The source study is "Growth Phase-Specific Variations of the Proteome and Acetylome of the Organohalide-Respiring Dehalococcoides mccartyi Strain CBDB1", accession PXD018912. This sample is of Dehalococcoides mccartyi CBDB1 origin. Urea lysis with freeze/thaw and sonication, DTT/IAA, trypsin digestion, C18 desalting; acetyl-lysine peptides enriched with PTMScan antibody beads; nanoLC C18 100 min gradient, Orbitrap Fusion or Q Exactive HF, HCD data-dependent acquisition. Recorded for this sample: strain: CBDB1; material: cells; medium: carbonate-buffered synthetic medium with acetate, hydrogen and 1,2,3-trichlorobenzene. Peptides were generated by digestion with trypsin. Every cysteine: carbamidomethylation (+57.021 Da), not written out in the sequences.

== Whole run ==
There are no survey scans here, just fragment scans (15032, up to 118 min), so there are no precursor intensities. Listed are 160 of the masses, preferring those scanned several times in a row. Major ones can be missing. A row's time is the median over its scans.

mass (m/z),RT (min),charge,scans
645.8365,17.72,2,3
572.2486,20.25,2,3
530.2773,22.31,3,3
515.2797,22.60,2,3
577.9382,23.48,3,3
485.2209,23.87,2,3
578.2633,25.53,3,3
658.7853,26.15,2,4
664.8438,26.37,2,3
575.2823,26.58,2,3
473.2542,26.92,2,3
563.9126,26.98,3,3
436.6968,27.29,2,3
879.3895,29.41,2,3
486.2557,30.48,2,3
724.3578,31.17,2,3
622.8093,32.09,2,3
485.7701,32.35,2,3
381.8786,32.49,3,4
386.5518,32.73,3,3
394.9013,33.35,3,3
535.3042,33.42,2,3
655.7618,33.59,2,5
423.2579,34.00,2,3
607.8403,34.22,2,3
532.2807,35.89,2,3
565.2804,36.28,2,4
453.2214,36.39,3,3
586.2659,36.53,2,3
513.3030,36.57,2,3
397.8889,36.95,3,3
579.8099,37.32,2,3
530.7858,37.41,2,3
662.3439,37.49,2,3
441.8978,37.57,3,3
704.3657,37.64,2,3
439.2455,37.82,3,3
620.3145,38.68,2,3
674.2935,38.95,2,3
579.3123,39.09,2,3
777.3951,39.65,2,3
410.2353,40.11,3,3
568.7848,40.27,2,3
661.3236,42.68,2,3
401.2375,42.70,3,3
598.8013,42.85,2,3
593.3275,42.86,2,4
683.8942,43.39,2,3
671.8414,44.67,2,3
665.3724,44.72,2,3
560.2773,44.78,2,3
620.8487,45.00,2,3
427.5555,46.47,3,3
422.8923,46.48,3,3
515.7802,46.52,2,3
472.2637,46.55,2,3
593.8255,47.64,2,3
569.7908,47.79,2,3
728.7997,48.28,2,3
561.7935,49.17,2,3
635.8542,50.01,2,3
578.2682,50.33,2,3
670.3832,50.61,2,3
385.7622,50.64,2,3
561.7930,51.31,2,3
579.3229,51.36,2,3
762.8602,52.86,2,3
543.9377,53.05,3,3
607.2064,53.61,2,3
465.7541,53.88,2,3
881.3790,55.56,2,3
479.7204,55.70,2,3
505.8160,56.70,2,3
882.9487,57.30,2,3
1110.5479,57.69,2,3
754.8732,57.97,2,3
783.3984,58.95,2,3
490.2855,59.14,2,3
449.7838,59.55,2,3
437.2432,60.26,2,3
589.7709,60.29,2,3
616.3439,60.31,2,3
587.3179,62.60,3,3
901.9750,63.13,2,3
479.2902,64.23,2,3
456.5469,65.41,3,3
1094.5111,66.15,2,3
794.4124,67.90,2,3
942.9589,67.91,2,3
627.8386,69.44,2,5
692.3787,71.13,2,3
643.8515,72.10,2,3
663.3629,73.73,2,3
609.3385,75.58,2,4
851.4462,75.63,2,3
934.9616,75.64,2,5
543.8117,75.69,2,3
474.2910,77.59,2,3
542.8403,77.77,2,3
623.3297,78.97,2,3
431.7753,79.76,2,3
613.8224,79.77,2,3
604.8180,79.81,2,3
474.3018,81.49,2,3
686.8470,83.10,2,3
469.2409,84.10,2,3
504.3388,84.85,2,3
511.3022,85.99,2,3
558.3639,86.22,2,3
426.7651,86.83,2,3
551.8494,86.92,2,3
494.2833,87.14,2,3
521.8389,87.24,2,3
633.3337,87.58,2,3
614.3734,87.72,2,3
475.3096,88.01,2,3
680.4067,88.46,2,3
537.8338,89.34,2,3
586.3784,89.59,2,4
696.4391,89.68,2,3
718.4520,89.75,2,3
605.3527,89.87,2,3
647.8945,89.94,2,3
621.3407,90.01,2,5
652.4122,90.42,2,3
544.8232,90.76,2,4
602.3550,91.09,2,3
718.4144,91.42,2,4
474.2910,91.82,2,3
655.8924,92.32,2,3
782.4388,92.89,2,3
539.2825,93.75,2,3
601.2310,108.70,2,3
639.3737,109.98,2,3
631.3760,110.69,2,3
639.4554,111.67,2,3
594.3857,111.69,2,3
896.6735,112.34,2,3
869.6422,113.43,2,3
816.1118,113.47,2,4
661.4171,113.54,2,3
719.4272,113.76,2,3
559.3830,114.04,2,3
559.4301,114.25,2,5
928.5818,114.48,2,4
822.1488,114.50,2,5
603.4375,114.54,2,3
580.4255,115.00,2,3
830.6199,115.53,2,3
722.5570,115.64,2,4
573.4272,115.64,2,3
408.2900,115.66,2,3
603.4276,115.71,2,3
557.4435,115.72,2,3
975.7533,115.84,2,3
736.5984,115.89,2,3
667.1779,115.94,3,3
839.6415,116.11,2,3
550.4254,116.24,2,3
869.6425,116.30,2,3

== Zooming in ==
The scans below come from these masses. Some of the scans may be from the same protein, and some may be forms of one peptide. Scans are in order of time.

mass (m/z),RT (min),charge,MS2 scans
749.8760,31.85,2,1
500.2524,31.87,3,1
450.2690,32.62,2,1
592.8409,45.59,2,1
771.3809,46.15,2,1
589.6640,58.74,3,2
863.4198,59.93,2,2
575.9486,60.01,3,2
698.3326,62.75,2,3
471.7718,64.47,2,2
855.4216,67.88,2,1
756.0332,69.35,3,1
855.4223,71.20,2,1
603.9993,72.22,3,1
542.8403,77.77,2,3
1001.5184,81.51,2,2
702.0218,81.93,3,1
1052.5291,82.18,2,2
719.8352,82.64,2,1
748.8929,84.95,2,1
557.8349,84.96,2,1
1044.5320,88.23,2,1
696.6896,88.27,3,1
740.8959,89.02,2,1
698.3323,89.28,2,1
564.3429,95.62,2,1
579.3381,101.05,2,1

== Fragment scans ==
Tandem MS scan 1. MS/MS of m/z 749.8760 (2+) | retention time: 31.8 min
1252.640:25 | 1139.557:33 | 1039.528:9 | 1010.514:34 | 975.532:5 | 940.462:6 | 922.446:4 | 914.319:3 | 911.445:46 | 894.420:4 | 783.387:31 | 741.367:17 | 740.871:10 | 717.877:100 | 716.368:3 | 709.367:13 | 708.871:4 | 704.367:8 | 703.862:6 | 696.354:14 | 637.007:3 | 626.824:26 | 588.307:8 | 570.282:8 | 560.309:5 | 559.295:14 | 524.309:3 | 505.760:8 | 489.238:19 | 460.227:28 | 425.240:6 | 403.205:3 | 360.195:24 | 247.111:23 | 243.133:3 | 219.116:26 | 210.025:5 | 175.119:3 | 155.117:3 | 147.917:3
Interpreted peaks:
175.119 y1
403.205 y3
460.227 y4
559.295 y5
696.354 y6
783.387 y7
911.445 y8
1010.514 y9
505.760 y9^2+
1139.557 y10
570.282 y10^2+
1252.640 y11
626.824 y11^2+
247.111 b2
360.195 b3
489.238 b4
588.307 b5
716.368 b6
940.462 b8
1039.528 b9
894.420 y8-17
425.240 b4-64
524.309 b5-64
922.446 b8-18
975.532 b9-64
219.116 a2
560.309 a5
717.877 p-64^2+
740.871 p-18^2+
741.367 p-17^2+
243.133 int. LE
Best match: M(+15.99)VLEVQSHVGNNR
How sure: 99%
From: ATP synthase subunit beta (atpD, Q3ZZT7)

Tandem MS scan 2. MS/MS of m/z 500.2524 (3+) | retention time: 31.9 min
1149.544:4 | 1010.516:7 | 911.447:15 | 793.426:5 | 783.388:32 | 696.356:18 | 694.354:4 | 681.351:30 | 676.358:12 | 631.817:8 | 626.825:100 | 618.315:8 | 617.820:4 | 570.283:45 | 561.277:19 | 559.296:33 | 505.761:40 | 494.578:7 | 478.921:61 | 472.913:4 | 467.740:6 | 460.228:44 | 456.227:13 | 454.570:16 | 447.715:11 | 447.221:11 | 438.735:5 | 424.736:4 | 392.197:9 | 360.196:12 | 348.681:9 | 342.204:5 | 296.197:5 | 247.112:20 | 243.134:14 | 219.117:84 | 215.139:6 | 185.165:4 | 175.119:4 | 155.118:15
The same neutral mass as scan 1, in a different charge state and at about the same time. Recurring here: that scan's y5, y6, y7, y8, y9, y9^2+, y10^2+ and y11^2+.
Interpreted peaks:
175.119 y1
460.228 y4
559.296 y5
696.356 y6
348.681 y6^2+
783.388 y7
392.197 y7^2+
911.447 y8
456.227 y8^2+
1010.516 y9
505.761 y9^2+
570.283 y10^2+
626.825 y11^2+
676.358 y12^2+
247.112 b2
360.196 b3
447.221 y8-18^2+
447.715 y8-17^2+
561.277 y10-18^2+
617.820 y11-18^2+
618.315 y11-17^2+
296.197 b3-64
219.117 a2
478.921 p-64^3+
494.578 p-17^3+
215.139 int. LE-28
243.134 int. LE
342.204 int. VLE
Best match: M(+15.99)VLEVQSHVGNNR
How sure: 99%
From: ATP synthase subunit beta (atpD, Q3ZZT7)

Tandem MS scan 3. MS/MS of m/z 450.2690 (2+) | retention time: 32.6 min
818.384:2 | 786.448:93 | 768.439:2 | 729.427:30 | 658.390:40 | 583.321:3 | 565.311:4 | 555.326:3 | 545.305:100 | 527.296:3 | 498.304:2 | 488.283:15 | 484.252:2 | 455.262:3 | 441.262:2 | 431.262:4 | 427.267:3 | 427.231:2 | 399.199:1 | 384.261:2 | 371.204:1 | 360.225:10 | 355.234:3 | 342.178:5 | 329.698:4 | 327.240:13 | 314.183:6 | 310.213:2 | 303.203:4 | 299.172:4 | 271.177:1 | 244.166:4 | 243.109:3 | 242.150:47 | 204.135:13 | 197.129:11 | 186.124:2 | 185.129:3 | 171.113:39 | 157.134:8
Interpreted peaks:
204.135 y2
303.203 y3
360.225 y4
431.262 y5
488.283 y6
545.305 y7
658.390 y8
329.698 y8^2+
729.427 y9
786.448 y10
171.113 b2
242.150 b3
355.234 b4
186.124 y2-18
327.240 a4
441.262 p-18^2+
157.134 int. AL-28
185.129 int. AL
243.109 int. GGAG
299.172 int. GALG
Best match: IGALGGAGVGK
How sure: 99%
From: ATP synthase subunit beta (atpD, Q3ZZT7)

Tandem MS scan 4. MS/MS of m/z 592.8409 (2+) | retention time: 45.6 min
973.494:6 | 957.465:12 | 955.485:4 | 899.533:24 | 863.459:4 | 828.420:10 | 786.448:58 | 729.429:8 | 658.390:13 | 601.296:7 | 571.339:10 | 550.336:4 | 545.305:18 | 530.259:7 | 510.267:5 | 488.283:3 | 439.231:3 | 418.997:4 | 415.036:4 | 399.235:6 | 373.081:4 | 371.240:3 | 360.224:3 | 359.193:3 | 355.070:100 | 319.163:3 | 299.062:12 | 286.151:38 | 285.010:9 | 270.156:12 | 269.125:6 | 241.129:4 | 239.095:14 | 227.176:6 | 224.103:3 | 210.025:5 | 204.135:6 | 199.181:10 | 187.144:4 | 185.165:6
Relative to scan 3, the neutral mass is about 285.14 Da heavier. The peaks in common include that scan's y2, y4, y6, y7, y8, y9 and y10.
Interpreted peaks:
204.135 y2
360.224 y4
488.283 y6
545.305 y7
658.390 y8
729.429 y9
786.448 y10
899.533 y11
286.151 b3
399.235 b4
269.125 b3-17
439.231 b5-17
510.267 b6-17
371.240 a4
Best match: (+43.01)-GGKIGALGGAGVGK
How sure: 60%
Other possibilities: GGK(+43.01)IGALGGAGVGK (prob. 30%)
The doubt is over which residue is modified.
From: ATP synthase subunit beta (atpD, Q3ZZT7)

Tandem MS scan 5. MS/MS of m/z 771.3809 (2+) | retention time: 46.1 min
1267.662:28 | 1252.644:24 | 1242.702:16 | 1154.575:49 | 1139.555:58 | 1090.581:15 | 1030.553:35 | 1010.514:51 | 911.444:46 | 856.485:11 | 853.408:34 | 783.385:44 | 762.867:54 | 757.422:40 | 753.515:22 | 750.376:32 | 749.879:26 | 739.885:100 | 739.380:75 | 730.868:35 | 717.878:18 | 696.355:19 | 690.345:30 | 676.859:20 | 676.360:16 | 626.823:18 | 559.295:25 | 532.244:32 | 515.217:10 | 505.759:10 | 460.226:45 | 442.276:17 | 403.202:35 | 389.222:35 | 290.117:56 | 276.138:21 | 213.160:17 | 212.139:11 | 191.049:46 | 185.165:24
Compared with scan 1, this peptide measures about 43.01 Da heavier. The peaks in common include that scan's y5, y6, y7, y8, y9, y9^2+, y11 and y11^2+. Shifted by that mass: scan 1's b2 to 290.117, b3 to 403.202, b4 to 532.244.
Interpreted peaks:
460.226 y4
559.295 y5
696.355 y6
783.385 y7
911.444 y8
1010.514 y9
505.759 y9^2+
1252.644 y11
626.823 y11^2+
676.360 y12^2+
191.049 b1
290.117 b2
403.202 b3
532.244 b4
1139.555 b10
739.380 p-64^2+
762.867 p-17^2+
185.165 int. VL-28
213.160 int. VL
676.859 y12^2+ iso1
739.885 p-64^2+ iso1
Best match: (+43.01)-M(+15.99)VLEVQSHVGNNR
How sure: 90%
From: ATP synthase subunit beta (atpD, Q3ZZT7)

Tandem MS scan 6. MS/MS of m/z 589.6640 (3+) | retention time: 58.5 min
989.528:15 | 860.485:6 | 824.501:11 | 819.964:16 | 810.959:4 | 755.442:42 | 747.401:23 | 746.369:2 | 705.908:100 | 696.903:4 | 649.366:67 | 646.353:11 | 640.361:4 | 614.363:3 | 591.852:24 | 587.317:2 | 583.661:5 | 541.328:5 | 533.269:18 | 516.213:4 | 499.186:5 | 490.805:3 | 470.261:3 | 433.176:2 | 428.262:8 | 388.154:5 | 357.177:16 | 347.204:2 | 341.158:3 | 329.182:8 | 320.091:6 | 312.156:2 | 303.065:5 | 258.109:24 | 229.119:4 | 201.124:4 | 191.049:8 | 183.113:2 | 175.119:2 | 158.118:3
Interpreted peaks:
175.119 y1
428.262 y4
614.363 y6
824.501 y8
490.805 y9^2+
541.328 y10^2+
591.852 y11^2+
649.366 y12^2+
705.908 y13^2+
755.442 y14^2+
819.964 y15^2+
258.109 b3
357.177 b4
470.261 b5
640.361 y12-18^2+
696.903 y13-18^2+
810.959 y15-18^2+
329.182 a4
583.661 p-18^3+
183.113 int. LS-18
201.124 int. LS
229.119 int. EV
Best match: GAEVIDTTRPLSVPVGR
How sure: 99%
From: ATP synthase subunit beta (atpD, Q3ZZT7)

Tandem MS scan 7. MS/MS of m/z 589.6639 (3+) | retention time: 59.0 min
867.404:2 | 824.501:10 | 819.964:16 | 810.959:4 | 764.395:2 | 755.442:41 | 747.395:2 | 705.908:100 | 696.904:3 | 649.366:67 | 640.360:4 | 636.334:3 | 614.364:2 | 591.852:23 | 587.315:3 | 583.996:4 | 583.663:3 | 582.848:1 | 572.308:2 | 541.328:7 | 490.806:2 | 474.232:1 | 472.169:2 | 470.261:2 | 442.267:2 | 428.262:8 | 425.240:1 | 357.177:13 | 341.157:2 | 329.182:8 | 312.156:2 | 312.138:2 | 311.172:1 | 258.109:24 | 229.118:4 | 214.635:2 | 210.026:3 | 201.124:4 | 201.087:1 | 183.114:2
The same precursor as scan 6. Recurring here: that scan's y8, y9^2+, y10^2+, y11^2+, y12^2+, y13^2+, y14^2+ and y15^2+.
Interpreted peaks:
428.262 y4
214.635 y4^2+
614.364 y6
824.501 y8
490.806 y9^2+
541.328 y10^2+
591.852 y11^2+
649.366 y12^2+
705.908 y13^2+
755.442 y14^2+
819.964 y15^2+
258.109 b3
357.177 b4
470.261 b5
582.848 y11-18^2+
640.360 y12-18^2+
696.904 y13-18^2+
810.959 y15-18^2+
329.182 a4
442.267 a5
583.663 p-18^3+
183.114 int. LS-18
201.087 int. AE
201.124 int. LS
229.118 int. EV
474.232 int. DTTR
583.996 p-18^3+ iso1
Best match: GAEVIDTTRPLSVPVGR
How sure: 99%
From: ATP synthase subunit beta (atpD, Q3ZZT7)

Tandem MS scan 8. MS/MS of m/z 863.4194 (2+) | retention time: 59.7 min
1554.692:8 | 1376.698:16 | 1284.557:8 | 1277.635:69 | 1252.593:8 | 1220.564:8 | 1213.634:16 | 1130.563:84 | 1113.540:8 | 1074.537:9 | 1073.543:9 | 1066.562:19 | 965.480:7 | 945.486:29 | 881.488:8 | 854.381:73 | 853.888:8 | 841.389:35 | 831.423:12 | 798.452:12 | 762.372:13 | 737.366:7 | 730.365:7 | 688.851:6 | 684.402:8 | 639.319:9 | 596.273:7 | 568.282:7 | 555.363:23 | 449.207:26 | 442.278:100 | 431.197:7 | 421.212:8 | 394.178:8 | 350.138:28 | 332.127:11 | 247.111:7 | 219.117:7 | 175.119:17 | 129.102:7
Interpreted peaks:
175.119 y1
442.278 y4
555.363 y5
684.402 y6
798.452 y7
945.486 y8
1073.543 y9
1130.563 y10
1277.635 y11
639.319 y11^2+
1376.698 y12
688.851 y12^2+
762.372 y13^2+
350.138 b3
449.207 b4
596.273 b5
1284.557 b11
881.488 y8-64
1066.562 y10-64
1113.540 y10-17
1213.634 y11-64
332.127 b3-18
431.197 b4-18
1220.564 b11-64
421.212 a4
568.282 a5
831.423 p-64^2+
219.117 int. M(+15.99)V-28
247.111 int. M(+15.99)V
394.178 int. M(+15.99)VF
1074.537 y9 iso1
Best match: TTM(+15.99)VFGQM(+15.99)NELPAVR
How sure: 99%
From: ATP synthase subunit beta (atpD, Q3ZZT7)

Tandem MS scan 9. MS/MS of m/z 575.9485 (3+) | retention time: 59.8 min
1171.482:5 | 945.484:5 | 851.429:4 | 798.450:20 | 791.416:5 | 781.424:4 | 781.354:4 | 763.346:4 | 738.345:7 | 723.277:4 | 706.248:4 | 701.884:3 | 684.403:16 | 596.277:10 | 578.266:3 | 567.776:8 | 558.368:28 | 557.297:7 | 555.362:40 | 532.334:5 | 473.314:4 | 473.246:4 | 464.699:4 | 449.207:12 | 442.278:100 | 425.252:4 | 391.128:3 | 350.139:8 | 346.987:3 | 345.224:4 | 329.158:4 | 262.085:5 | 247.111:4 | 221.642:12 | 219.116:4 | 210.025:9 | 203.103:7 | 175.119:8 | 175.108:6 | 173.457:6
The same neutral mass as scan 8, in a different charge state and at about the same time. Recurring here: that scan's b4, b5, y1, y4, y5, y6, y7 and y8.
Interpreted peaks:
175.119 y1
345.224 y3
442.278 y4
221.642 y4^2+
555.362 y5
684.403 y6
798.450 y7
945.484 y8
473.246 y8^2+
203.103 b2
350.139 b3
449.207 b4
596.277 b5
781.354 b7
1171.482 b10
425.252 y4-17
781.424 y7-17
578.266 b5-18
763.346 b7-18
175.108 a2
219.116 int. M(+15.99)V-28
247.111 int. M(+15.99)V
262.085 int. M(+15.99)N
391.128 int. M(+15.99)NE
Best match: TTM(+15.99)VFGQM(+15.99)NELPAVR
How sure: 99%
From: ATP synthase subunit beta (atpD, Q3ZZT7)

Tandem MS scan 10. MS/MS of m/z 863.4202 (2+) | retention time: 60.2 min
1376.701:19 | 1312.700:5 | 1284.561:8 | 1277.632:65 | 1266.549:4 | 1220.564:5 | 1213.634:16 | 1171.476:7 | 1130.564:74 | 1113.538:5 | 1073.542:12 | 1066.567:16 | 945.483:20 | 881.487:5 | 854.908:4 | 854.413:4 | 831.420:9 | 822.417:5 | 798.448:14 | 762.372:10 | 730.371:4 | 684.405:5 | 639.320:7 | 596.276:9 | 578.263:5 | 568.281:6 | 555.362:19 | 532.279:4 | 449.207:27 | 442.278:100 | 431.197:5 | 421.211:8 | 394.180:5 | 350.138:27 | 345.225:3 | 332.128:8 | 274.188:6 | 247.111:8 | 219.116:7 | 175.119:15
Same precursor as scan 8. Shared peaks include that scan's y7, y8, y9, y10, y11, y11^2+, y12 and y13^2+.
Interpreted peaks:
175.119 y1
274.188 y2
345.225 y3
442.278 y4
555.362 y5
684.405 y6
798.448 y7
945.483 y8
1073.542 y9
1130.564 y10
1277.632 y11
639.320 y11^2+
1376.701 y12
762.372 y13^2+
350.138 b3
449.207 b4
596.276 b5
1171.476 b10
1284.561 b11
881.487 y8-64
1066.567 y10-64
1113.538 y10-17
1213.634 y11-64
1312.700 y12-64
730.371 y13-64^2+
332.128 b3-18
431.197 b4-18
532.279 b5-64
578.263 b5-18
1220.564 b11-64
1266.549 b11-18
421.211 a4
568.281 a5
831.420 p-64^2+
854.413 p-18^2+
854.908 p-17^2+
219.116 int. M(+15.99)V-28
247.111 int. M(+15.99)V
394.180 int. M(+15.99)VF
Best match: TTM(+15.99)VFGQM(+15.99)NELPAVR
How sure: 99%
From: ATP synthase subunit beta (atpD, Q3ZZT7)

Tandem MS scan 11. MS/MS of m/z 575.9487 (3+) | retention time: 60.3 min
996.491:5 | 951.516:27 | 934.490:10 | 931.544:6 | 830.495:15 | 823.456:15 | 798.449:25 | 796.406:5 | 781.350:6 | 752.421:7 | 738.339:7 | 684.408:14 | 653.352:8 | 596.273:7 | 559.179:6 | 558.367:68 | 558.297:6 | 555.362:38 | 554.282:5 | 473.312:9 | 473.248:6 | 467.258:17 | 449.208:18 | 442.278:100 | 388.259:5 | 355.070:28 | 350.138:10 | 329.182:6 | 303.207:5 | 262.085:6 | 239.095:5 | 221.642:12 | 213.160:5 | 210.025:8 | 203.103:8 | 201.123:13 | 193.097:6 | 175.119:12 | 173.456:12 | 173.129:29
Same neutral mass as scan 8, in a different charge state. Recurring here: scan 8's b3, b4, b5, y1, y4, y5, y6 and y7.
Interpreted peaks:
175.119 y1
442.278 y4
221.642 y4^2+
555.362 y5
684.408 y6
798.449 y7
473.248 y8^2+
203.103 b2
350.138 b3
449.208 b4
596.273 b5
781.350 b7
262.085 int. M(+15.99)N
Best match: TTM(+15.99)VFGQM(+15.99)NELPAVR
How sure: 99%
From: ATP synthase subunit beta (atpD, Q3ZZT7)

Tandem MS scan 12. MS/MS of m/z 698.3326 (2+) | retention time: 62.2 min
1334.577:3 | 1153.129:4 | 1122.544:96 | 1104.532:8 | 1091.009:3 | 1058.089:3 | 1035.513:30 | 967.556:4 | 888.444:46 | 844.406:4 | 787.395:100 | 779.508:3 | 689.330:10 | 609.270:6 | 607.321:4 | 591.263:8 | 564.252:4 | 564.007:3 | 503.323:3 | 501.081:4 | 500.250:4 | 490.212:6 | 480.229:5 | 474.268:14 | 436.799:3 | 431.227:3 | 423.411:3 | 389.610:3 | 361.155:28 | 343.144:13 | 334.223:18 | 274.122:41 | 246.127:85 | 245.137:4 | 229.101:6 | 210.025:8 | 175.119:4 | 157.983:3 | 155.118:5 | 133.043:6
Interpreted peaks:
175.119 y1
474.268 y4
787.395 y7
888.444 y8
1035.513 y9
1122.544 y10
274.122 b2
361.155 b3
609.270 b5
1104.532 y10-18
343.144 b3-18
490.212 b4-18
591.263 b5-18
133.043 a1
246.127 a2
689.330 p-18^2+
Best match: CLSFTPTDGLER
How sure: 99%
From: ATP synthase subunit beta (atpD, Q3ZZT7)

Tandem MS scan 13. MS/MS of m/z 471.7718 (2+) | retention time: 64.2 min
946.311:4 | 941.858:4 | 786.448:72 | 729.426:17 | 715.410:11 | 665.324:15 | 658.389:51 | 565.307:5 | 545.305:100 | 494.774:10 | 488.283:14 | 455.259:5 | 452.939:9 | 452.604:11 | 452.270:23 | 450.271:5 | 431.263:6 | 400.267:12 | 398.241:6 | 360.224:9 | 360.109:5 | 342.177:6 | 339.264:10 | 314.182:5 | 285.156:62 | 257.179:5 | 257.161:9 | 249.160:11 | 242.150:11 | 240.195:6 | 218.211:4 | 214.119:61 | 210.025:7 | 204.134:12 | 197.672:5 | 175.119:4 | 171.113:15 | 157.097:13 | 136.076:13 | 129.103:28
Compared with scan 3, the neutral mass is about 43.01 Da heavier. Shared peaks include scan 3's y2, y4, y5, y6, y7, y8, y9 and y10. Moved by the same mass: scan 3's b2 to 214.119, b3 to 285.156, b4 to 398.241.
Interpreted peaks:
204.134 y2
360.224 y4
431.263 y5
488.283 y6
545.305 y7
658.389 y8
729.426 y9
786.448 y10
157.097 b1
214.119 b2
285.156 b3
398.241 b4
455.259 b5
565.307 b7-18
129.103 a1
257.161 a3
171.113 int. LG
242.150 int. GAL
Best match: (+43.01)-IGALGGAGVGK
How sure: 90%
From: ATP synthase subunit beta (atpD, Q3ZZT7)

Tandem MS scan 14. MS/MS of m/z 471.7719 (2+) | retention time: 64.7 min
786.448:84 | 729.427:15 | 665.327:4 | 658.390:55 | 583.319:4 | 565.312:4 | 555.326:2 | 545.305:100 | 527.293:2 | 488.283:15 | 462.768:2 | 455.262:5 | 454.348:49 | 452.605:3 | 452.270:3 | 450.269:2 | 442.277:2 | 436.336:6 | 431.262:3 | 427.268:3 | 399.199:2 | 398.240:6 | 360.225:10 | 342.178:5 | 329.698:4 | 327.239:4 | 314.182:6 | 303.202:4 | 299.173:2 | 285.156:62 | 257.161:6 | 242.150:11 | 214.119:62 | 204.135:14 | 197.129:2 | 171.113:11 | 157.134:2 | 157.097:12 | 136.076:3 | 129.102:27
The same precursor as scan 13. Recurring here: that scan's y2, y4, y5, y6, y7, y8, y9 and y10.
Interpreted peaks:
204.135 y2
303.202 y3
360.225 y4
431.262 y5
488.283 y6
545.305 y7
658.390 y8
329.698 y8^2+
729.427 y9
786.448 y10
157.097 b1
214.119 b2
285.156 b3
398.240 b4
455.262 b5
583.319 b7
565.312 b7-18
129.102 a1
257.161 a3
427.268 a5
555.326 a7
462.768 p-18^2+
171.113 int. LG
242.150 int. GAL
299.173 int. GALG
Best match: (+43.01)-IGALGGAGVGK
How sure: 90%
From: ATP synthase subunit beta (atpD, Q3ZZT7)

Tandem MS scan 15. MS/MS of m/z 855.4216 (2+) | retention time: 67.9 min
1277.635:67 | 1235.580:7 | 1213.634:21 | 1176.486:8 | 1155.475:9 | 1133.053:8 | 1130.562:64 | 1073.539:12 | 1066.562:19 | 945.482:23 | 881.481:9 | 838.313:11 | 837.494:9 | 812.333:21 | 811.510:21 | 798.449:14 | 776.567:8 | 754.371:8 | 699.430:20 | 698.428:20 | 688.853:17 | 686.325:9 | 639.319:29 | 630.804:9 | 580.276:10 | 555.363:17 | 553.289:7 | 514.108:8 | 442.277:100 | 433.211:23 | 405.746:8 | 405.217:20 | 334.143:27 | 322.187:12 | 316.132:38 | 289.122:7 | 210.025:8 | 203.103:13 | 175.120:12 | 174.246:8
Compared with scan 9, this peptide measures about 16.00 Da lighter. Shared peaks include scan 9's b2, y1, y4, y5, y7 and y8. Shifted by that mass: that scan's b3 to 334.143, b4 to 433.211, b5 to 580.276, b10 to 1155.475.
Interpreted peaks:
175.120 y1
442.277 y4
555.363 y5
798.449 y7
945.482 y8
1073.539 y9
1130.562 y10
1277.635 y11
639.319 y11^2+
688.853 y12^2+
754.371 y13^2+
203.103 b2
334.143 b3
433.211 b4
580.276 b5
1155.475 b10
881.481 y8-64
1066.562 y10-64
1213.634 y11-64
630.804 y11-17^2+
316.132 b3-18
405.217 a4
Best match: TTMVFGQM(+15.99)NELPAVR
How sure: 99%
From: ATP synthase subunit beta (atpD, Q3ZZT7)

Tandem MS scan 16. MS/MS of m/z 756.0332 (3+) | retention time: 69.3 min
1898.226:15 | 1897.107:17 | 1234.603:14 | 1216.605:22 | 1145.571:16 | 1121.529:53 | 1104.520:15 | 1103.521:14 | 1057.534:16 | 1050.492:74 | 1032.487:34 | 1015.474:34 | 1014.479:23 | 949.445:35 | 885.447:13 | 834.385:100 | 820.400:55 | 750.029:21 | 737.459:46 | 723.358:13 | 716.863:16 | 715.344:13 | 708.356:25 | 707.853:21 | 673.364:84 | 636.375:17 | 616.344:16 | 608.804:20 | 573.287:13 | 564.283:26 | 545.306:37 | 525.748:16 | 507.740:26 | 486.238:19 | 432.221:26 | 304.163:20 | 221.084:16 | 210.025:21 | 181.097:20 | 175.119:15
Interpreted peaks:
175.119 y1
304.163 y2
432.221 y3
545.306 y4
616.344 y5
673.364 y6
820.400 y7
949.445 y8
1050.492 y9
525.748 y9^2+
1121.529 y10
1234.603 y11
716.863 y13^2+
486.238 b5
834.385 b8
1032.487 b10
1145.571 b11
1216.605 b12
885.447 y8-64
1057.534 y10-64
1103.521 y10-18
608.804 y11-18^2+
707.853 y13-18^2+
1014.479 b10-18
750.029 p-18^3+
708.356 y13-18^2+ iso1
1104.520 y10-18 iso1
Best match: MPSAVGYQPTLATEM(+15.99)GALQER
How sure: 99%
From: ATP synthase subunit beta (atpD, Q3ZZT7)

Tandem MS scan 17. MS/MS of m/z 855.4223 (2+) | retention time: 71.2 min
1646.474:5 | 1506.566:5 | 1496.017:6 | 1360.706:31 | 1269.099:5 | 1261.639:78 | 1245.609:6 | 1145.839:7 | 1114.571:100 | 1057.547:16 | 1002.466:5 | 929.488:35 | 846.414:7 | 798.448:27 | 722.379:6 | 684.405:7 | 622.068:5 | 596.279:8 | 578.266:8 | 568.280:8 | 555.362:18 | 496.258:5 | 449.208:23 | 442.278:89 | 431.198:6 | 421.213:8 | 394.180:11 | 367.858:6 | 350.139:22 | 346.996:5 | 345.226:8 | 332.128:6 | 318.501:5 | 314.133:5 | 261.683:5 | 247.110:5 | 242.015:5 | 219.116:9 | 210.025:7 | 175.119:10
Same precursor as scan 15, but 3 min later. A modification may sit on another residue here, which would move the fragments between the two sites. Shared peaks include that scan's y1, y4, y5 and y7.
Interpreted peaks:
175.119 y1
345.226 y3
442.278 y4
555.362 y5
684.405 y6
798.448 y7
929.488 y8
1057.547 y9
1114.571 y10
1261.639 y11
1360.706 y12
350.139 b3
449.208 b4
596.279 b5
332.128 b3-18
431.198 b4-18
578.266 b5-18
421.213 a4
568.280 a5
846.414 p-18^2+
219.116 int. M(+15.99)V-28
247.110 int. M(+15.99)V
394.180 int. M(+15.99)VF
Best match: TTM(+15.99)VFGQMNELPAVR
How sure: 99%
From: ATP synthase subunit beta (atpD, Q3ZZT7)

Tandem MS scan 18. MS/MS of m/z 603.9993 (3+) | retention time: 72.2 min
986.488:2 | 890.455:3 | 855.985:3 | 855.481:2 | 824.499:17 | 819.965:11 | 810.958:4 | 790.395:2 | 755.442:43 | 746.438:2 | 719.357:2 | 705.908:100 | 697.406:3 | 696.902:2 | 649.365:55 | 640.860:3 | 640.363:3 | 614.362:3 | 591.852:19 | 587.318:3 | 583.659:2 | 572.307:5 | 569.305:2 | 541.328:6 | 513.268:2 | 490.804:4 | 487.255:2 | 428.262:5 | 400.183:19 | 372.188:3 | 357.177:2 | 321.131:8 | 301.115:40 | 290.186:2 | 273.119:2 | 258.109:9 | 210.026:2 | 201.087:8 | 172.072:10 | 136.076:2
Compared with scan 6, the neutral mass is about 43.01 Da heavier. Recurring here: scan 6's y8, y9^2+, y10^2+, y11^2+, y12^2+, y13^2+, y14^2+ and y15^2+. Shifted by that mass: that scan's b3 to 301.115, b4 to 400.183, b5 to 513.268.
Interpreted peaks:
428.262 y4
614.362 y6
824.499 y8
490.804 y9^2+
541.328 y10^2+
591.852 y11^2+
649.365 y12^2+
705.908 y13^2+
755.442 y14^2+
819.965 y15^2+
855.481 y16^2+
172.072 b2
301.115 b3
400.183 b4
513.268 b5
986.488 b9
640.363 y12-18^2+
696.902 y13-18^2+
746.438 y14-18^2+
810.958 y15-18^2+
273.119 a3
372.188 a4
201.087 int. AE
640.860 y12-18^2+ iso1
697.406 y13-18^2+ iso1
855.985 y16^2+ iso1
Best match: (+43.01)-GAEVIDTTRPLSVPVGR
How sure: 90%
From: ATP synthase subunit beta (atpD, Q3ZZT7)

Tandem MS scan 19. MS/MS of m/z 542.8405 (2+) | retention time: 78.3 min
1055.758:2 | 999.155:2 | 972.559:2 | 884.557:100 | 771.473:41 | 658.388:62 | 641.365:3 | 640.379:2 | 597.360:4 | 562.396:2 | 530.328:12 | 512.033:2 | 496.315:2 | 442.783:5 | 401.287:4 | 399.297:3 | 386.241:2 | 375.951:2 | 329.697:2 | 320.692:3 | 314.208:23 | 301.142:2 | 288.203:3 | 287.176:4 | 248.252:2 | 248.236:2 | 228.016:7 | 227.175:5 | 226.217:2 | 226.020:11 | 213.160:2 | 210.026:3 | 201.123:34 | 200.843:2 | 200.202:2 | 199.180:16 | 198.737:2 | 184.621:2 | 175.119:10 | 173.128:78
Interpreted peaks:
175.119 y1
288.203 y2
401.287 y3
530.328 y4
658.388 y5
329.697 y5^2+
771.473 y6
386.241 y6^2+
884.557 y7
442.783 y7^2+
201.123 b2
314.208 b3
640.379 y5-18
641.365 y5-17
320.692 y5-18^2+
173.128 a2
199.180 int. LI-28
213.160 int. VL
227.175 int. LI
Best match: TVLIQELIR
How sure: 99%
From: ATP synthase subunit beta (atpD, Q3ZZT7)

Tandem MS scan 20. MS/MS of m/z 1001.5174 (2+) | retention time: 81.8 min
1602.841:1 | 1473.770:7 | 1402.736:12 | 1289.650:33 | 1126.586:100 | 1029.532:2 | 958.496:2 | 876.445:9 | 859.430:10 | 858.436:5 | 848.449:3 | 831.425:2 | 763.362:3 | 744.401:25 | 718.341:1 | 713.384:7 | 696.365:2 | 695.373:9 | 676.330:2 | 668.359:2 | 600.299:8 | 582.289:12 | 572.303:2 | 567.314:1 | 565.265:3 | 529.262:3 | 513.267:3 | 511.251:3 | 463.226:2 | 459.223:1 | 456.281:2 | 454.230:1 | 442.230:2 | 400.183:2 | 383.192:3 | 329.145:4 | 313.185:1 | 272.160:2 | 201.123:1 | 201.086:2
Interpreted peaks:
463.226 y4
744.401 y7
859.430 y8
958.496 y9
1029.532 y10
1126.586 y11
1289.650 y12
1402.736 y13
1473.770 y14
201.123 b2
272.160 b3
529.262 b5
600.299 b6
713.384 b7
876.445 b8
383.192 b4-18
511.251 b5-18
582.289 b6-18
695.373 b7-18
858.436 b8-18
572.303 a6
848.449 a8
201.086 int. AE
313.185 int. QAL
329.145 int. AEQ
400.183 int. AEQA
442.230 int. LAEQ
Best match: SLAEQALYPAVDPLASNSR
How sure: 99%
From: ATP synthase subunit beta (atpD, Q3ZZT7)

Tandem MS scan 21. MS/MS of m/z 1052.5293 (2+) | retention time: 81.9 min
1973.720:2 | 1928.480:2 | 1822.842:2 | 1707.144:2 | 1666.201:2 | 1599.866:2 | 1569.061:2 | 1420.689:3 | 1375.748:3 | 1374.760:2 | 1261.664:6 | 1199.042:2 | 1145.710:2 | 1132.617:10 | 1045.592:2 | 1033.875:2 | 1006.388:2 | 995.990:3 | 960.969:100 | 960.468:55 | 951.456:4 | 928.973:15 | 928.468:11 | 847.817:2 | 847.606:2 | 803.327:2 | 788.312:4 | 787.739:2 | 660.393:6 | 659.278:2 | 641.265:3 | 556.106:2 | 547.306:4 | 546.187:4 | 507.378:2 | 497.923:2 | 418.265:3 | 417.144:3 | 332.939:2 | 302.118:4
Interpreted peaks:
418.265 y4
547.306 y5
660.393 y6
1045.592 y10
1132.617 y11
1261.664 y12
1374.760 y13
1822.842 y17
960.468 y18^2+
995.990 y19^2+
928.468 y18-64^2+
951.456 y18-18^2+
302.118 int. PGM(+15.99)
417.144 int. PGM(+15.99)D
546.187 int. PGM(+15.99)DE
928.973 y18-64^2+ iso1
960.969 y18^2+ iso1
Best match: LAPGM(+15.99)DELESSAQVLETGIK
How sure: 98%
From: ATP synthase subunit beta (atpD, Q3ZZT7)

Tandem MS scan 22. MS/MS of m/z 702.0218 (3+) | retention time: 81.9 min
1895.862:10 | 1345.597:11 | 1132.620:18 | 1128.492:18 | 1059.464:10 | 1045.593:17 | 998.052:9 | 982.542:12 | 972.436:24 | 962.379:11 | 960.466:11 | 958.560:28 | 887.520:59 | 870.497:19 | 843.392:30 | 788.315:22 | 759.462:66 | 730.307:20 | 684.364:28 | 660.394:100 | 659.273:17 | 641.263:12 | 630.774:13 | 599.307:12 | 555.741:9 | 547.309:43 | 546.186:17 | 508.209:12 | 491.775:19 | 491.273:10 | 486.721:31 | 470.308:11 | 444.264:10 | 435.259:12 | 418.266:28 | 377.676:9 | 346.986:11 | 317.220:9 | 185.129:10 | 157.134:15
Same neutral mass as scan 21, at another charge and at about the same time. The peaks in common include that scan's y4, y5, y6, y10, y11 and y18^2+.
Interpreted peaks:
317.220 y3
418.266 y4
547.309 y5
660.394 y6
759.462 y7
887.520 y8
444.264 y8^2+
958.560 y9
1045.593 y10
1132.620 y11
960.466 y18^2+
185.129 b2
730.307 b7
843.392 b8
972.436 b9
1059.464 b10
1345.597 b13
870.497 y8-17
435.259 y8-18^2+
1128.492 b11-18
157.134 a2
546.186 int. PGM(+15.99)DE
659.273 int. PGM(+15.99)DEL
Best match: LAPGM(+15.99)DELESSAQVLETGIK
How sure: 98%
From: ATP synthase subunit beta (atpD, Q3ZZT7)

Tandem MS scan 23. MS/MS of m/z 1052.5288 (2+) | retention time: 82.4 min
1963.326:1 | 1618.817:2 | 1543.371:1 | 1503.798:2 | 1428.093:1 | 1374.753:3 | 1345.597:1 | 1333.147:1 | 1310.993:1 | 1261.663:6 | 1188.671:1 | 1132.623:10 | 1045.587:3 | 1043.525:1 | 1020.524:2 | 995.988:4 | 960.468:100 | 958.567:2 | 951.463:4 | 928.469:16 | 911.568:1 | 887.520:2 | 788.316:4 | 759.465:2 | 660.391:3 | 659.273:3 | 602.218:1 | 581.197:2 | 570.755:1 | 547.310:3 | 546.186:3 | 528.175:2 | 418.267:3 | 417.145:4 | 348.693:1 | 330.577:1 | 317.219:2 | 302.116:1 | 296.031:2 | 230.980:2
Same neutral mass as scan 22, in a different charge state. The peaks in common include that scan's y5, y6, y7, y8, y9, y10, y11 and y18^2+.
Interpreted peaks:
317.219 y3
418.267 y4
547.310 y5
660.391 y6
759.465 y7
887.520 y8
958.567 y9
1045.587 y10
1132.623 y11
1261.663 y12
1374.753 y13
1503.798 y14
1618.817 y15
960.468 y18^2+
995.988 y19^2+
1345.597 b13
928.469 y18-64^2+
951.463 y18-18^2+
1020.524 p-64^2+
1043.525 p-18^2+
302.116 int. PGM(+15.99)
417.145 int. PGM(+15.99)D
546.186 int. PGM(+15.99)DE
659.273 int. PGM(+15.99)DEL
Best match: LAPGM(+15.99)DELESSAQVLETGIK
How sure: 98%
From: ATP synthase subunit beta (atpD, Q3ZZT7)

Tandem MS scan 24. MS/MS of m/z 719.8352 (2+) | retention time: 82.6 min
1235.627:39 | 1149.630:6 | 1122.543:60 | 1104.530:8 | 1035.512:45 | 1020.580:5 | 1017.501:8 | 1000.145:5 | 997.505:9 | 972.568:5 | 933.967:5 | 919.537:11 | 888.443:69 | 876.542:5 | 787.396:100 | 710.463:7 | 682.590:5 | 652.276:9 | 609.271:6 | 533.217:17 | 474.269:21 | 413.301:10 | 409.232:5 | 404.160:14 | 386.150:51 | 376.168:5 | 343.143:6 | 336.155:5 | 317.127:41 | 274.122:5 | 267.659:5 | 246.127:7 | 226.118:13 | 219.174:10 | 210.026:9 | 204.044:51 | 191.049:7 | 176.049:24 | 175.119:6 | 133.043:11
Compared with scan 12, this peptide measures about 43.01 Da heavier. Shared peaks include scan 12's y1, y4, y7, y8, y9 and y10. Moved by the same mass: scan 12's b2 to 317.127, b3 to 404.160, b5 to 652.276.
Interpreted peaks:
175.119 y1
474.269 y4
787.396 y7
888.443 y8
1035.512 y9
1122.543 y10
1235.627 y11
204.044 b1
317.127 b2
404.160 b3
652.276 b5
1017.501 y9-18
1104.530 y10-18
386.150 b3-18
533.217 b4-18
176.049 a1
376.168 a3
336.155 int. SFT
133.043 imm C(cam)
Best match: (+43.01)-CLSFTPTDGLER
How sure: 90%
From: ATP synthase subunit beta (atpD, Q3ZZT7)

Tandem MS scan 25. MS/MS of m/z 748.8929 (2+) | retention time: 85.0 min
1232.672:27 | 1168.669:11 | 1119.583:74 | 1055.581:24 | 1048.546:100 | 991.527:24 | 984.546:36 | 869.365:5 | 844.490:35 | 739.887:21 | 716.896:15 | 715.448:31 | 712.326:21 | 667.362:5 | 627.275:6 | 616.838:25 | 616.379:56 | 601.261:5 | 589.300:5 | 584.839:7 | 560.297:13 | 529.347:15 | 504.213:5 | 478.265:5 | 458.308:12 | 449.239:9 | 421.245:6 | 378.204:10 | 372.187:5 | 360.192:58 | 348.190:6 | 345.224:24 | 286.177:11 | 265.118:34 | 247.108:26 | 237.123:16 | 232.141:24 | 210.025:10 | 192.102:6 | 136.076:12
Interpreted peaks:
232.141 y2
345.224 y3
458.308 y4
529.347 y5
616.379 y6
715.448 y7
844.490 y8
991.527 y9
1048.546 y10
1119.583 y11
560.297 y11^2+
1232.672 y12
616.838 y12^2+
667.362 y13^2+
265.118 b2
378.204 b3
449.239 b4
984.546 y10-64
1055.581 y11-64
1168.669 y12-64
584.839 y12-64^2+
247.108 b2-18
360.192 b3-18
589.300 b6-64
237.123 a2
421.245 a4
716.896 p-64^2+
739.887 p-18^2+
286.177 int. TLA
136.076 imm Y
Best match: YTLAGM(+15.99)EVSALLGR
How sure: 99%
From: ATP synthase subunit beta (atpD, Q3ZZT7)

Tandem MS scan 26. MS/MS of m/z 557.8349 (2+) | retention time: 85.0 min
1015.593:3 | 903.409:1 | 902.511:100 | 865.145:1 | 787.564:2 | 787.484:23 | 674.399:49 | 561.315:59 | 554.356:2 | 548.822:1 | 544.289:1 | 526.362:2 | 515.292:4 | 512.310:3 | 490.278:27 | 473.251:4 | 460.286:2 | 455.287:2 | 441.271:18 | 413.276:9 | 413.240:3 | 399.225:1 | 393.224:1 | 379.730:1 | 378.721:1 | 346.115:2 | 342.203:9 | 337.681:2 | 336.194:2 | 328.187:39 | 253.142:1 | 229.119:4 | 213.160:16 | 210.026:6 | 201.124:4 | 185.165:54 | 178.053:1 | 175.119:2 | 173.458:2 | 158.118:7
Interpreted peaks:
175.119 y1
393.224 y3
490.278 y4
561.315 y5
674.399 y6
787.484 y7
902.511 y8
1015.593 y9
213.160 b2
328.187 b3
441.271 b4
554.356 b5
473.251 y4-17
544.289 y5-17
185.165 a2
413.276 a4
526.362 a5
201.124 int. ID-28
229.119 int. ID
342.203 int. IDL
413.240 int. DLIA
455.287 int. IDLI
Best match: VIDLIAPFAR
How sure: 99%
From: ATP synthase subunit beta (atpD, Q3ZZT7)

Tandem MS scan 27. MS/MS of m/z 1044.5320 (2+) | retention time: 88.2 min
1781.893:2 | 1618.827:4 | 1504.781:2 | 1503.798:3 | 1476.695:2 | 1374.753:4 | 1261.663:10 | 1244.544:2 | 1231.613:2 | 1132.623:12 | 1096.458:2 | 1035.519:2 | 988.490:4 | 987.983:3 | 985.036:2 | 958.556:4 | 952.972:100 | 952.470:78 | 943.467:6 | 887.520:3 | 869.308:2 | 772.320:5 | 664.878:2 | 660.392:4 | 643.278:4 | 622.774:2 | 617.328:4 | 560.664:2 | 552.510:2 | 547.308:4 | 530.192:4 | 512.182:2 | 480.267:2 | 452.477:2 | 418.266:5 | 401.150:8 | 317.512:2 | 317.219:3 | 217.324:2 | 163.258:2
Relative to scan 23, the neutral mass is about 15.99 Da lighter. Shared peaks include that scan's y6, y8, y9, y11, y12, y13, y14 and y15. Shifted by that mass, divided by the ion's charge: scan 23's y18^2+ to 952.470, y19^2+ to 987.983.
Interpreted peaks:
317.219 y3
418.266 y4
547.308 y5
660.392 y6
887.520 y8
958.556 y9
1132.623 y11
1261.663 y12
1374.753 y13
1503.798 y14
1618.827 y15
952.470 y18^2+
987.983 y19^2+
943.467 y18-18^2+
1035.519 p-18^2+
401.150 int. PGMD
530.192 int. PGMDE
643.278 int. PGMDEL
952.972 y18^2+ iso1
988.490 y19^2+ iso1
Best match: LAPGMDELESSAQVLETGIK
How sure: 99%
From: ATP synthase subunit beta (atpD, Q3ZZT7)

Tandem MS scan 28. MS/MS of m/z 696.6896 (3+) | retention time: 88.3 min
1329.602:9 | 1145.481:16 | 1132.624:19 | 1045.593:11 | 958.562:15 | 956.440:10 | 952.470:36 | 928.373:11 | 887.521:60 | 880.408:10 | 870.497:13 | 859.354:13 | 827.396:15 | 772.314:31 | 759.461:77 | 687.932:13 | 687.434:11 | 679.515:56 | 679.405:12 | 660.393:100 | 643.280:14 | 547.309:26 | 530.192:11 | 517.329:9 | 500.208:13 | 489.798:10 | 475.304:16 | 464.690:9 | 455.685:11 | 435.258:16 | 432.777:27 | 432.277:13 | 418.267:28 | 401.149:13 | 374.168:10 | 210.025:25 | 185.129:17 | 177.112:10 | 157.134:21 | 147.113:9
Same neutral mass as scan 27, at another charge and at about the same time. The peaks in common include that scan's y4, y5, y6, y8, y9, y11 and y18^2+.
Interpreted peaks:
147.113 y1
418.267 y4
547.309 y5
660.393 y6
759.461 y7
887.521 y8
958.562 y9
1045.593 y10
1132.624 y11
952.470 y18^2+
185.129 b2
827.396 b8
956.440 b9
1329.602 b13
870.497 y8-17
435.258 y8-18^2+
157.134 a2
374.168 int. SSAQ
401.149 int. PGMD
530.192 int. PGMDE
643.280 int. PGMDEL
Best match: LAPGMDELESSAQVLETGIK
How sure: 99%
From: ATP synthase subunit beta (atpD, Q3ZZT7)

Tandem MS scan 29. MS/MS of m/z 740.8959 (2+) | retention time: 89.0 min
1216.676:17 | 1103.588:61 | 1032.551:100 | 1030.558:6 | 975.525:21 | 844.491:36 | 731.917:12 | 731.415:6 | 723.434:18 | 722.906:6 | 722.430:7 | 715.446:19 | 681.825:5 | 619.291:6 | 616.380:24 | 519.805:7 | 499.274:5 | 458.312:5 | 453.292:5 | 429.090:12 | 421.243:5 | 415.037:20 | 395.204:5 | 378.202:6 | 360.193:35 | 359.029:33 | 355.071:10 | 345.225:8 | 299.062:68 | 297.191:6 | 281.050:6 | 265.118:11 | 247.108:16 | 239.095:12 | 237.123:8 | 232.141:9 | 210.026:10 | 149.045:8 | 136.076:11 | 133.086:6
Relative to scan 25, this peptide measures about 15.99 Da lighter. Shared peaks include that scan's b2, b3, y2, y3, y4, y6, y7 and y8. Shifted by that mass: that scan's y9 to 975.525, y10 to 1032.551, y11 to 1103.588, y12 to 1216.676.
Interpreted peaks:
232.141 y2
345.225 y3
458.312 y4
616.380 y6
715.446 y7
844.491 y8
975.525 y9
1032.551 y10
1103.588 y11
1216.676 y12
265.118 b2
378.202 b3
247.108 b2-18
360.193 b3-18
619.291 b6-18
237.123 a2
136.076 imm Y
Best match: YTLAGMEVSALLGR
How sure: 99%
From: ATP synthase subunit beta (atpD, Q3ZZT7)

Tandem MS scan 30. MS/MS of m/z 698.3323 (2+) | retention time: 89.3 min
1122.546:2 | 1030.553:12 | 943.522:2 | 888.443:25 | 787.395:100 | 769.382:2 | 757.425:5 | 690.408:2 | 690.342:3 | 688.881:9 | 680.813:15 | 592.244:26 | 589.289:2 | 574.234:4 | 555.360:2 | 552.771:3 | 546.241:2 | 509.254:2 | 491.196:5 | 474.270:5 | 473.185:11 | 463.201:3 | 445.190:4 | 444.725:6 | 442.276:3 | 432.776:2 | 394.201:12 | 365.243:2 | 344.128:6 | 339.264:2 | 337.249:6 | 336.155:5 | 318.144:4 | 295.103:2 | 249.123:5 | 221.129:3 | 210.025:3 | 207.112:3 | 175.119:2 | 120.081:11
The same precursor as scan 12, but 27 min later. Shared peaks include that scan's y1, y4, y7, y8 and y10.
Interpreted peaks:
175.119 y1
474.270 y4
589.289 y5
690.342 y6
787.395 y7
394.201 y7^2+
888.443 y8
444.725 y8^2+
1122.546 y10
769.382 y7-18
509.254 y9-18^2+
552.771 y10-18^2+
221.129 int. FT-28
249.123 int. FT
318.144 int. SFT-18
336.155 int. SFT
120.081 imm F
Best match: CLSFTPTDGLER
How sure: 99%
From: ATP synthase subunit beta (atpD, Q3ZZT7)

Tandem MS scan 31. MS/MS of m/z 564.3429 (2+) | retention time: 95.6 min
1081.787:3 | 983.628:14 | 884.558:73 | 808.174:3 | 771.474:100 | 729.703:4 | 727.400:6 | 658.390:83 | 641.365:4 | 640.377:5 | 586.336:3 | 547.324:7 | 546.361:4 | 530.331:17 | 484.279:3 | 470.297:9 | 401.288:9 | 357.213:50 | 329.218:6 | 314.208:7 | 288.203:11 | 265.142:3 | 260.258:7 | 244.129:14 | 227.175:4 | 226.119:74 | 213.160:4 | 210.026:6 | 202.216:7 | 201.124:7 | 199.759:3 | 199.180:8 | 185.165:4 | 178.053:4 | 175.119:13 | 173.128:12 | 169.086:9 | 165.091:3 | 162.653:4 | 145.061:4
Relative to scan 19, this peptide measures about 43.00 Da heavier. Shared peaks include scan 19's y1, y2, y3, y4, y5, y6 and y7. Moved by the same mass: that scan's b2 to 244.129, b3 to 357.213.
Interpreted peaks:
175.119 y1
288.203 y2
401.288 y3
530.331 y4
658.390 y5
771.474 y6
884.558 y7
983.628 y8
145.061 b1
244.129 b2
357.213 b3
470.297 b4
727.400 b6
640.377 y5-18
641.365 y5-17
226.119 b2-18
329.218 a3
185.165 int. VL-28
199.180 int. LI-28
213.160 int. VL
227.175 int. LI
484.279 int. LIQE
Best match: (+43.01)-TVLIQELIR
How sure: 90%
From: ATP synthase subunit beta (atpD, Q3ZZT7)

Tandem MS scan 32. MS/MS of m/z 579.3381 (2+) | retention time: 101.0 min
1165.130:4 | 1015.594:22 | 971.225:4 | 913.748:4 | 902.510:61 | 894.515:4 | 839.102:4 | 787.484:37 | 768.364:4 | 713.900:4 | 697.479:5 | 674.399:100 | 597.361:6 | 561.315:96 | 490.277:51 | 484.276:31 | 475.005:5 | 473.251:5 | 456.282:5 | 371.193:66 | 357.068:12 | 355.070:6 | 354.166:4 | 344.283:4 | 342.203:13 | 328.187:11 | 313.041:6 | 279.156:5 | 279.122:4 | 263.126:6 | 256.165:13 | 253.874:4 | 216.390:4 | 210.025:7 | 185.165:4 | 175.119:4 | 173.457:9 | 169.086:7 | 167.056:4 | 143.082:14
Compared with scan 26, the neutral mass is about 43.01 Da heavier. The peaks in common include that scan's y1, y4, y5, y6, y7, y8 and y9. Shifted by that mass: scan 26's b2 to 256.165, b3 to 371.193, b4 to 484.276, b5 to 597.361.
Interpreted peaks:
175.119 y1
490.277 y4
561.315 y5
674.399 y6
787.484 y7
902.510 y8
1015.594 y9
143.082 b1
256.165 b2
371.193 b3
484.276 b4
597.361 b5
473.251 y4-17
894.515 b8-18
456.282 a4
342.203 int. IDL
Best match: (+43.01)-VIDLIAPFAR
How sure: 85%
From: ATP synthase subunit beta (atpD, Q3ZZT7)

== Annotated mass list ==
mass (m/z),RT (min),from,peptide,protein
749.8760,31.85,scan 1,M(+15.99)VLEVQSHVGNNR,atpD
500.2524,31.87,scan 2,M(+15.99)VLEVQSHVGNNR,atpD
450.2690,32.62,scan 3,IGALGGAGVGK,atpD
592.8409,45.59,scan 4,(+43.01)-GGKIGALGGAGVGK (site uncertain),atpD
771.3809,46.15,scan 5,(+43.01)-M(+15.99)VLEVQSHVGNNR,atpD
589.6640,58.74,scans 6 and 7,GAEVIDTTRPLSVPVGR,atpD
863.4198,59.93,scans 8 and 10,TTM(+15.99)VFGQM(+15.99)NELPAVR,atpD
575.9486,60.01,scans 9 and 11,TTM(+15.99)VFGQM(+15.99)NELPAVR,atpD
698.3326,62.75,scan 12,CLSFTPTDGLER,atpD
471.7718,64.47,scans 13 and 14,(+43.01)-IGALGGAGVGK,atpD
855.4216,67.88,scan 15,TTMVFGQM(+15.99)NELPAVR,atpD
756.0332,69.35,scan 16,MPSAVGYQPTLATEM(+15.99)GALQER,atpD
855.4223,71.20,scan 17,TTM(+15.99)VFGQMNELPAVR,atpD
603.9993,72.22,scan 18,(+43.01)-GAEVIDTTRPLSVPVGR,atpD
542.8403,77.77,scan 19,TVLIQELIR,atpD
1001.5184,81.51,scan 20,SLAEQALYPAVDPLASNSR,atpD
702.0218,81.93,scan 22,LAPGM(+15.99)DELESSAQVLETGIK,atpD
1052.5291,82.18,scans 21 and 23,LAPGM(+15.99)DELESSAQVLETGIK,atpD
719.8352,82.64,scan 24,(+43.01)-CLSFTPTDGLER,atpD
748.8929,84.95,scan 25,YTLAGM(+15.99)EVSALLGR,atpD
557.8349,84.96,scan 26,VIDLIAPFAR,atpD
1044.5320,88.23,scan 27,LAPGMDELESSAQVLETGIK,atpD
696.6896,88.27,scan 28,LAPGMDELESSAQVLETGIK,atpD
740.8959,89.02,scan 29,YTLAGMEVSALLGR,atpD
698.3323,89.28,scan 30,CLSFTPTDGLER,atpD
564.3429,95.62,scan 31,(+43.01)-TVLIQELIR,atpD
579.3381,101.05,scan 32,(+43.01)-VIDLIAPFAR,atpD

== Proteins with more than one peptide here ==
- Scans 1, 2, 3, 4, 5, 6, 7, 8, 9, 10, 11, 12, 13, 14, 15, 16, 17, 18, 19, 20, 21, 22, 23, 24, 25, 26, 27, 28, 29, 30, 31 and 32: 12 peptides of ATP synthase subunit beta (atpD, Q3ZZT7). These scans cover residues 39-51, 54-82, 113-165, 203-217, 249-283 and 326-344 of its 464 residues.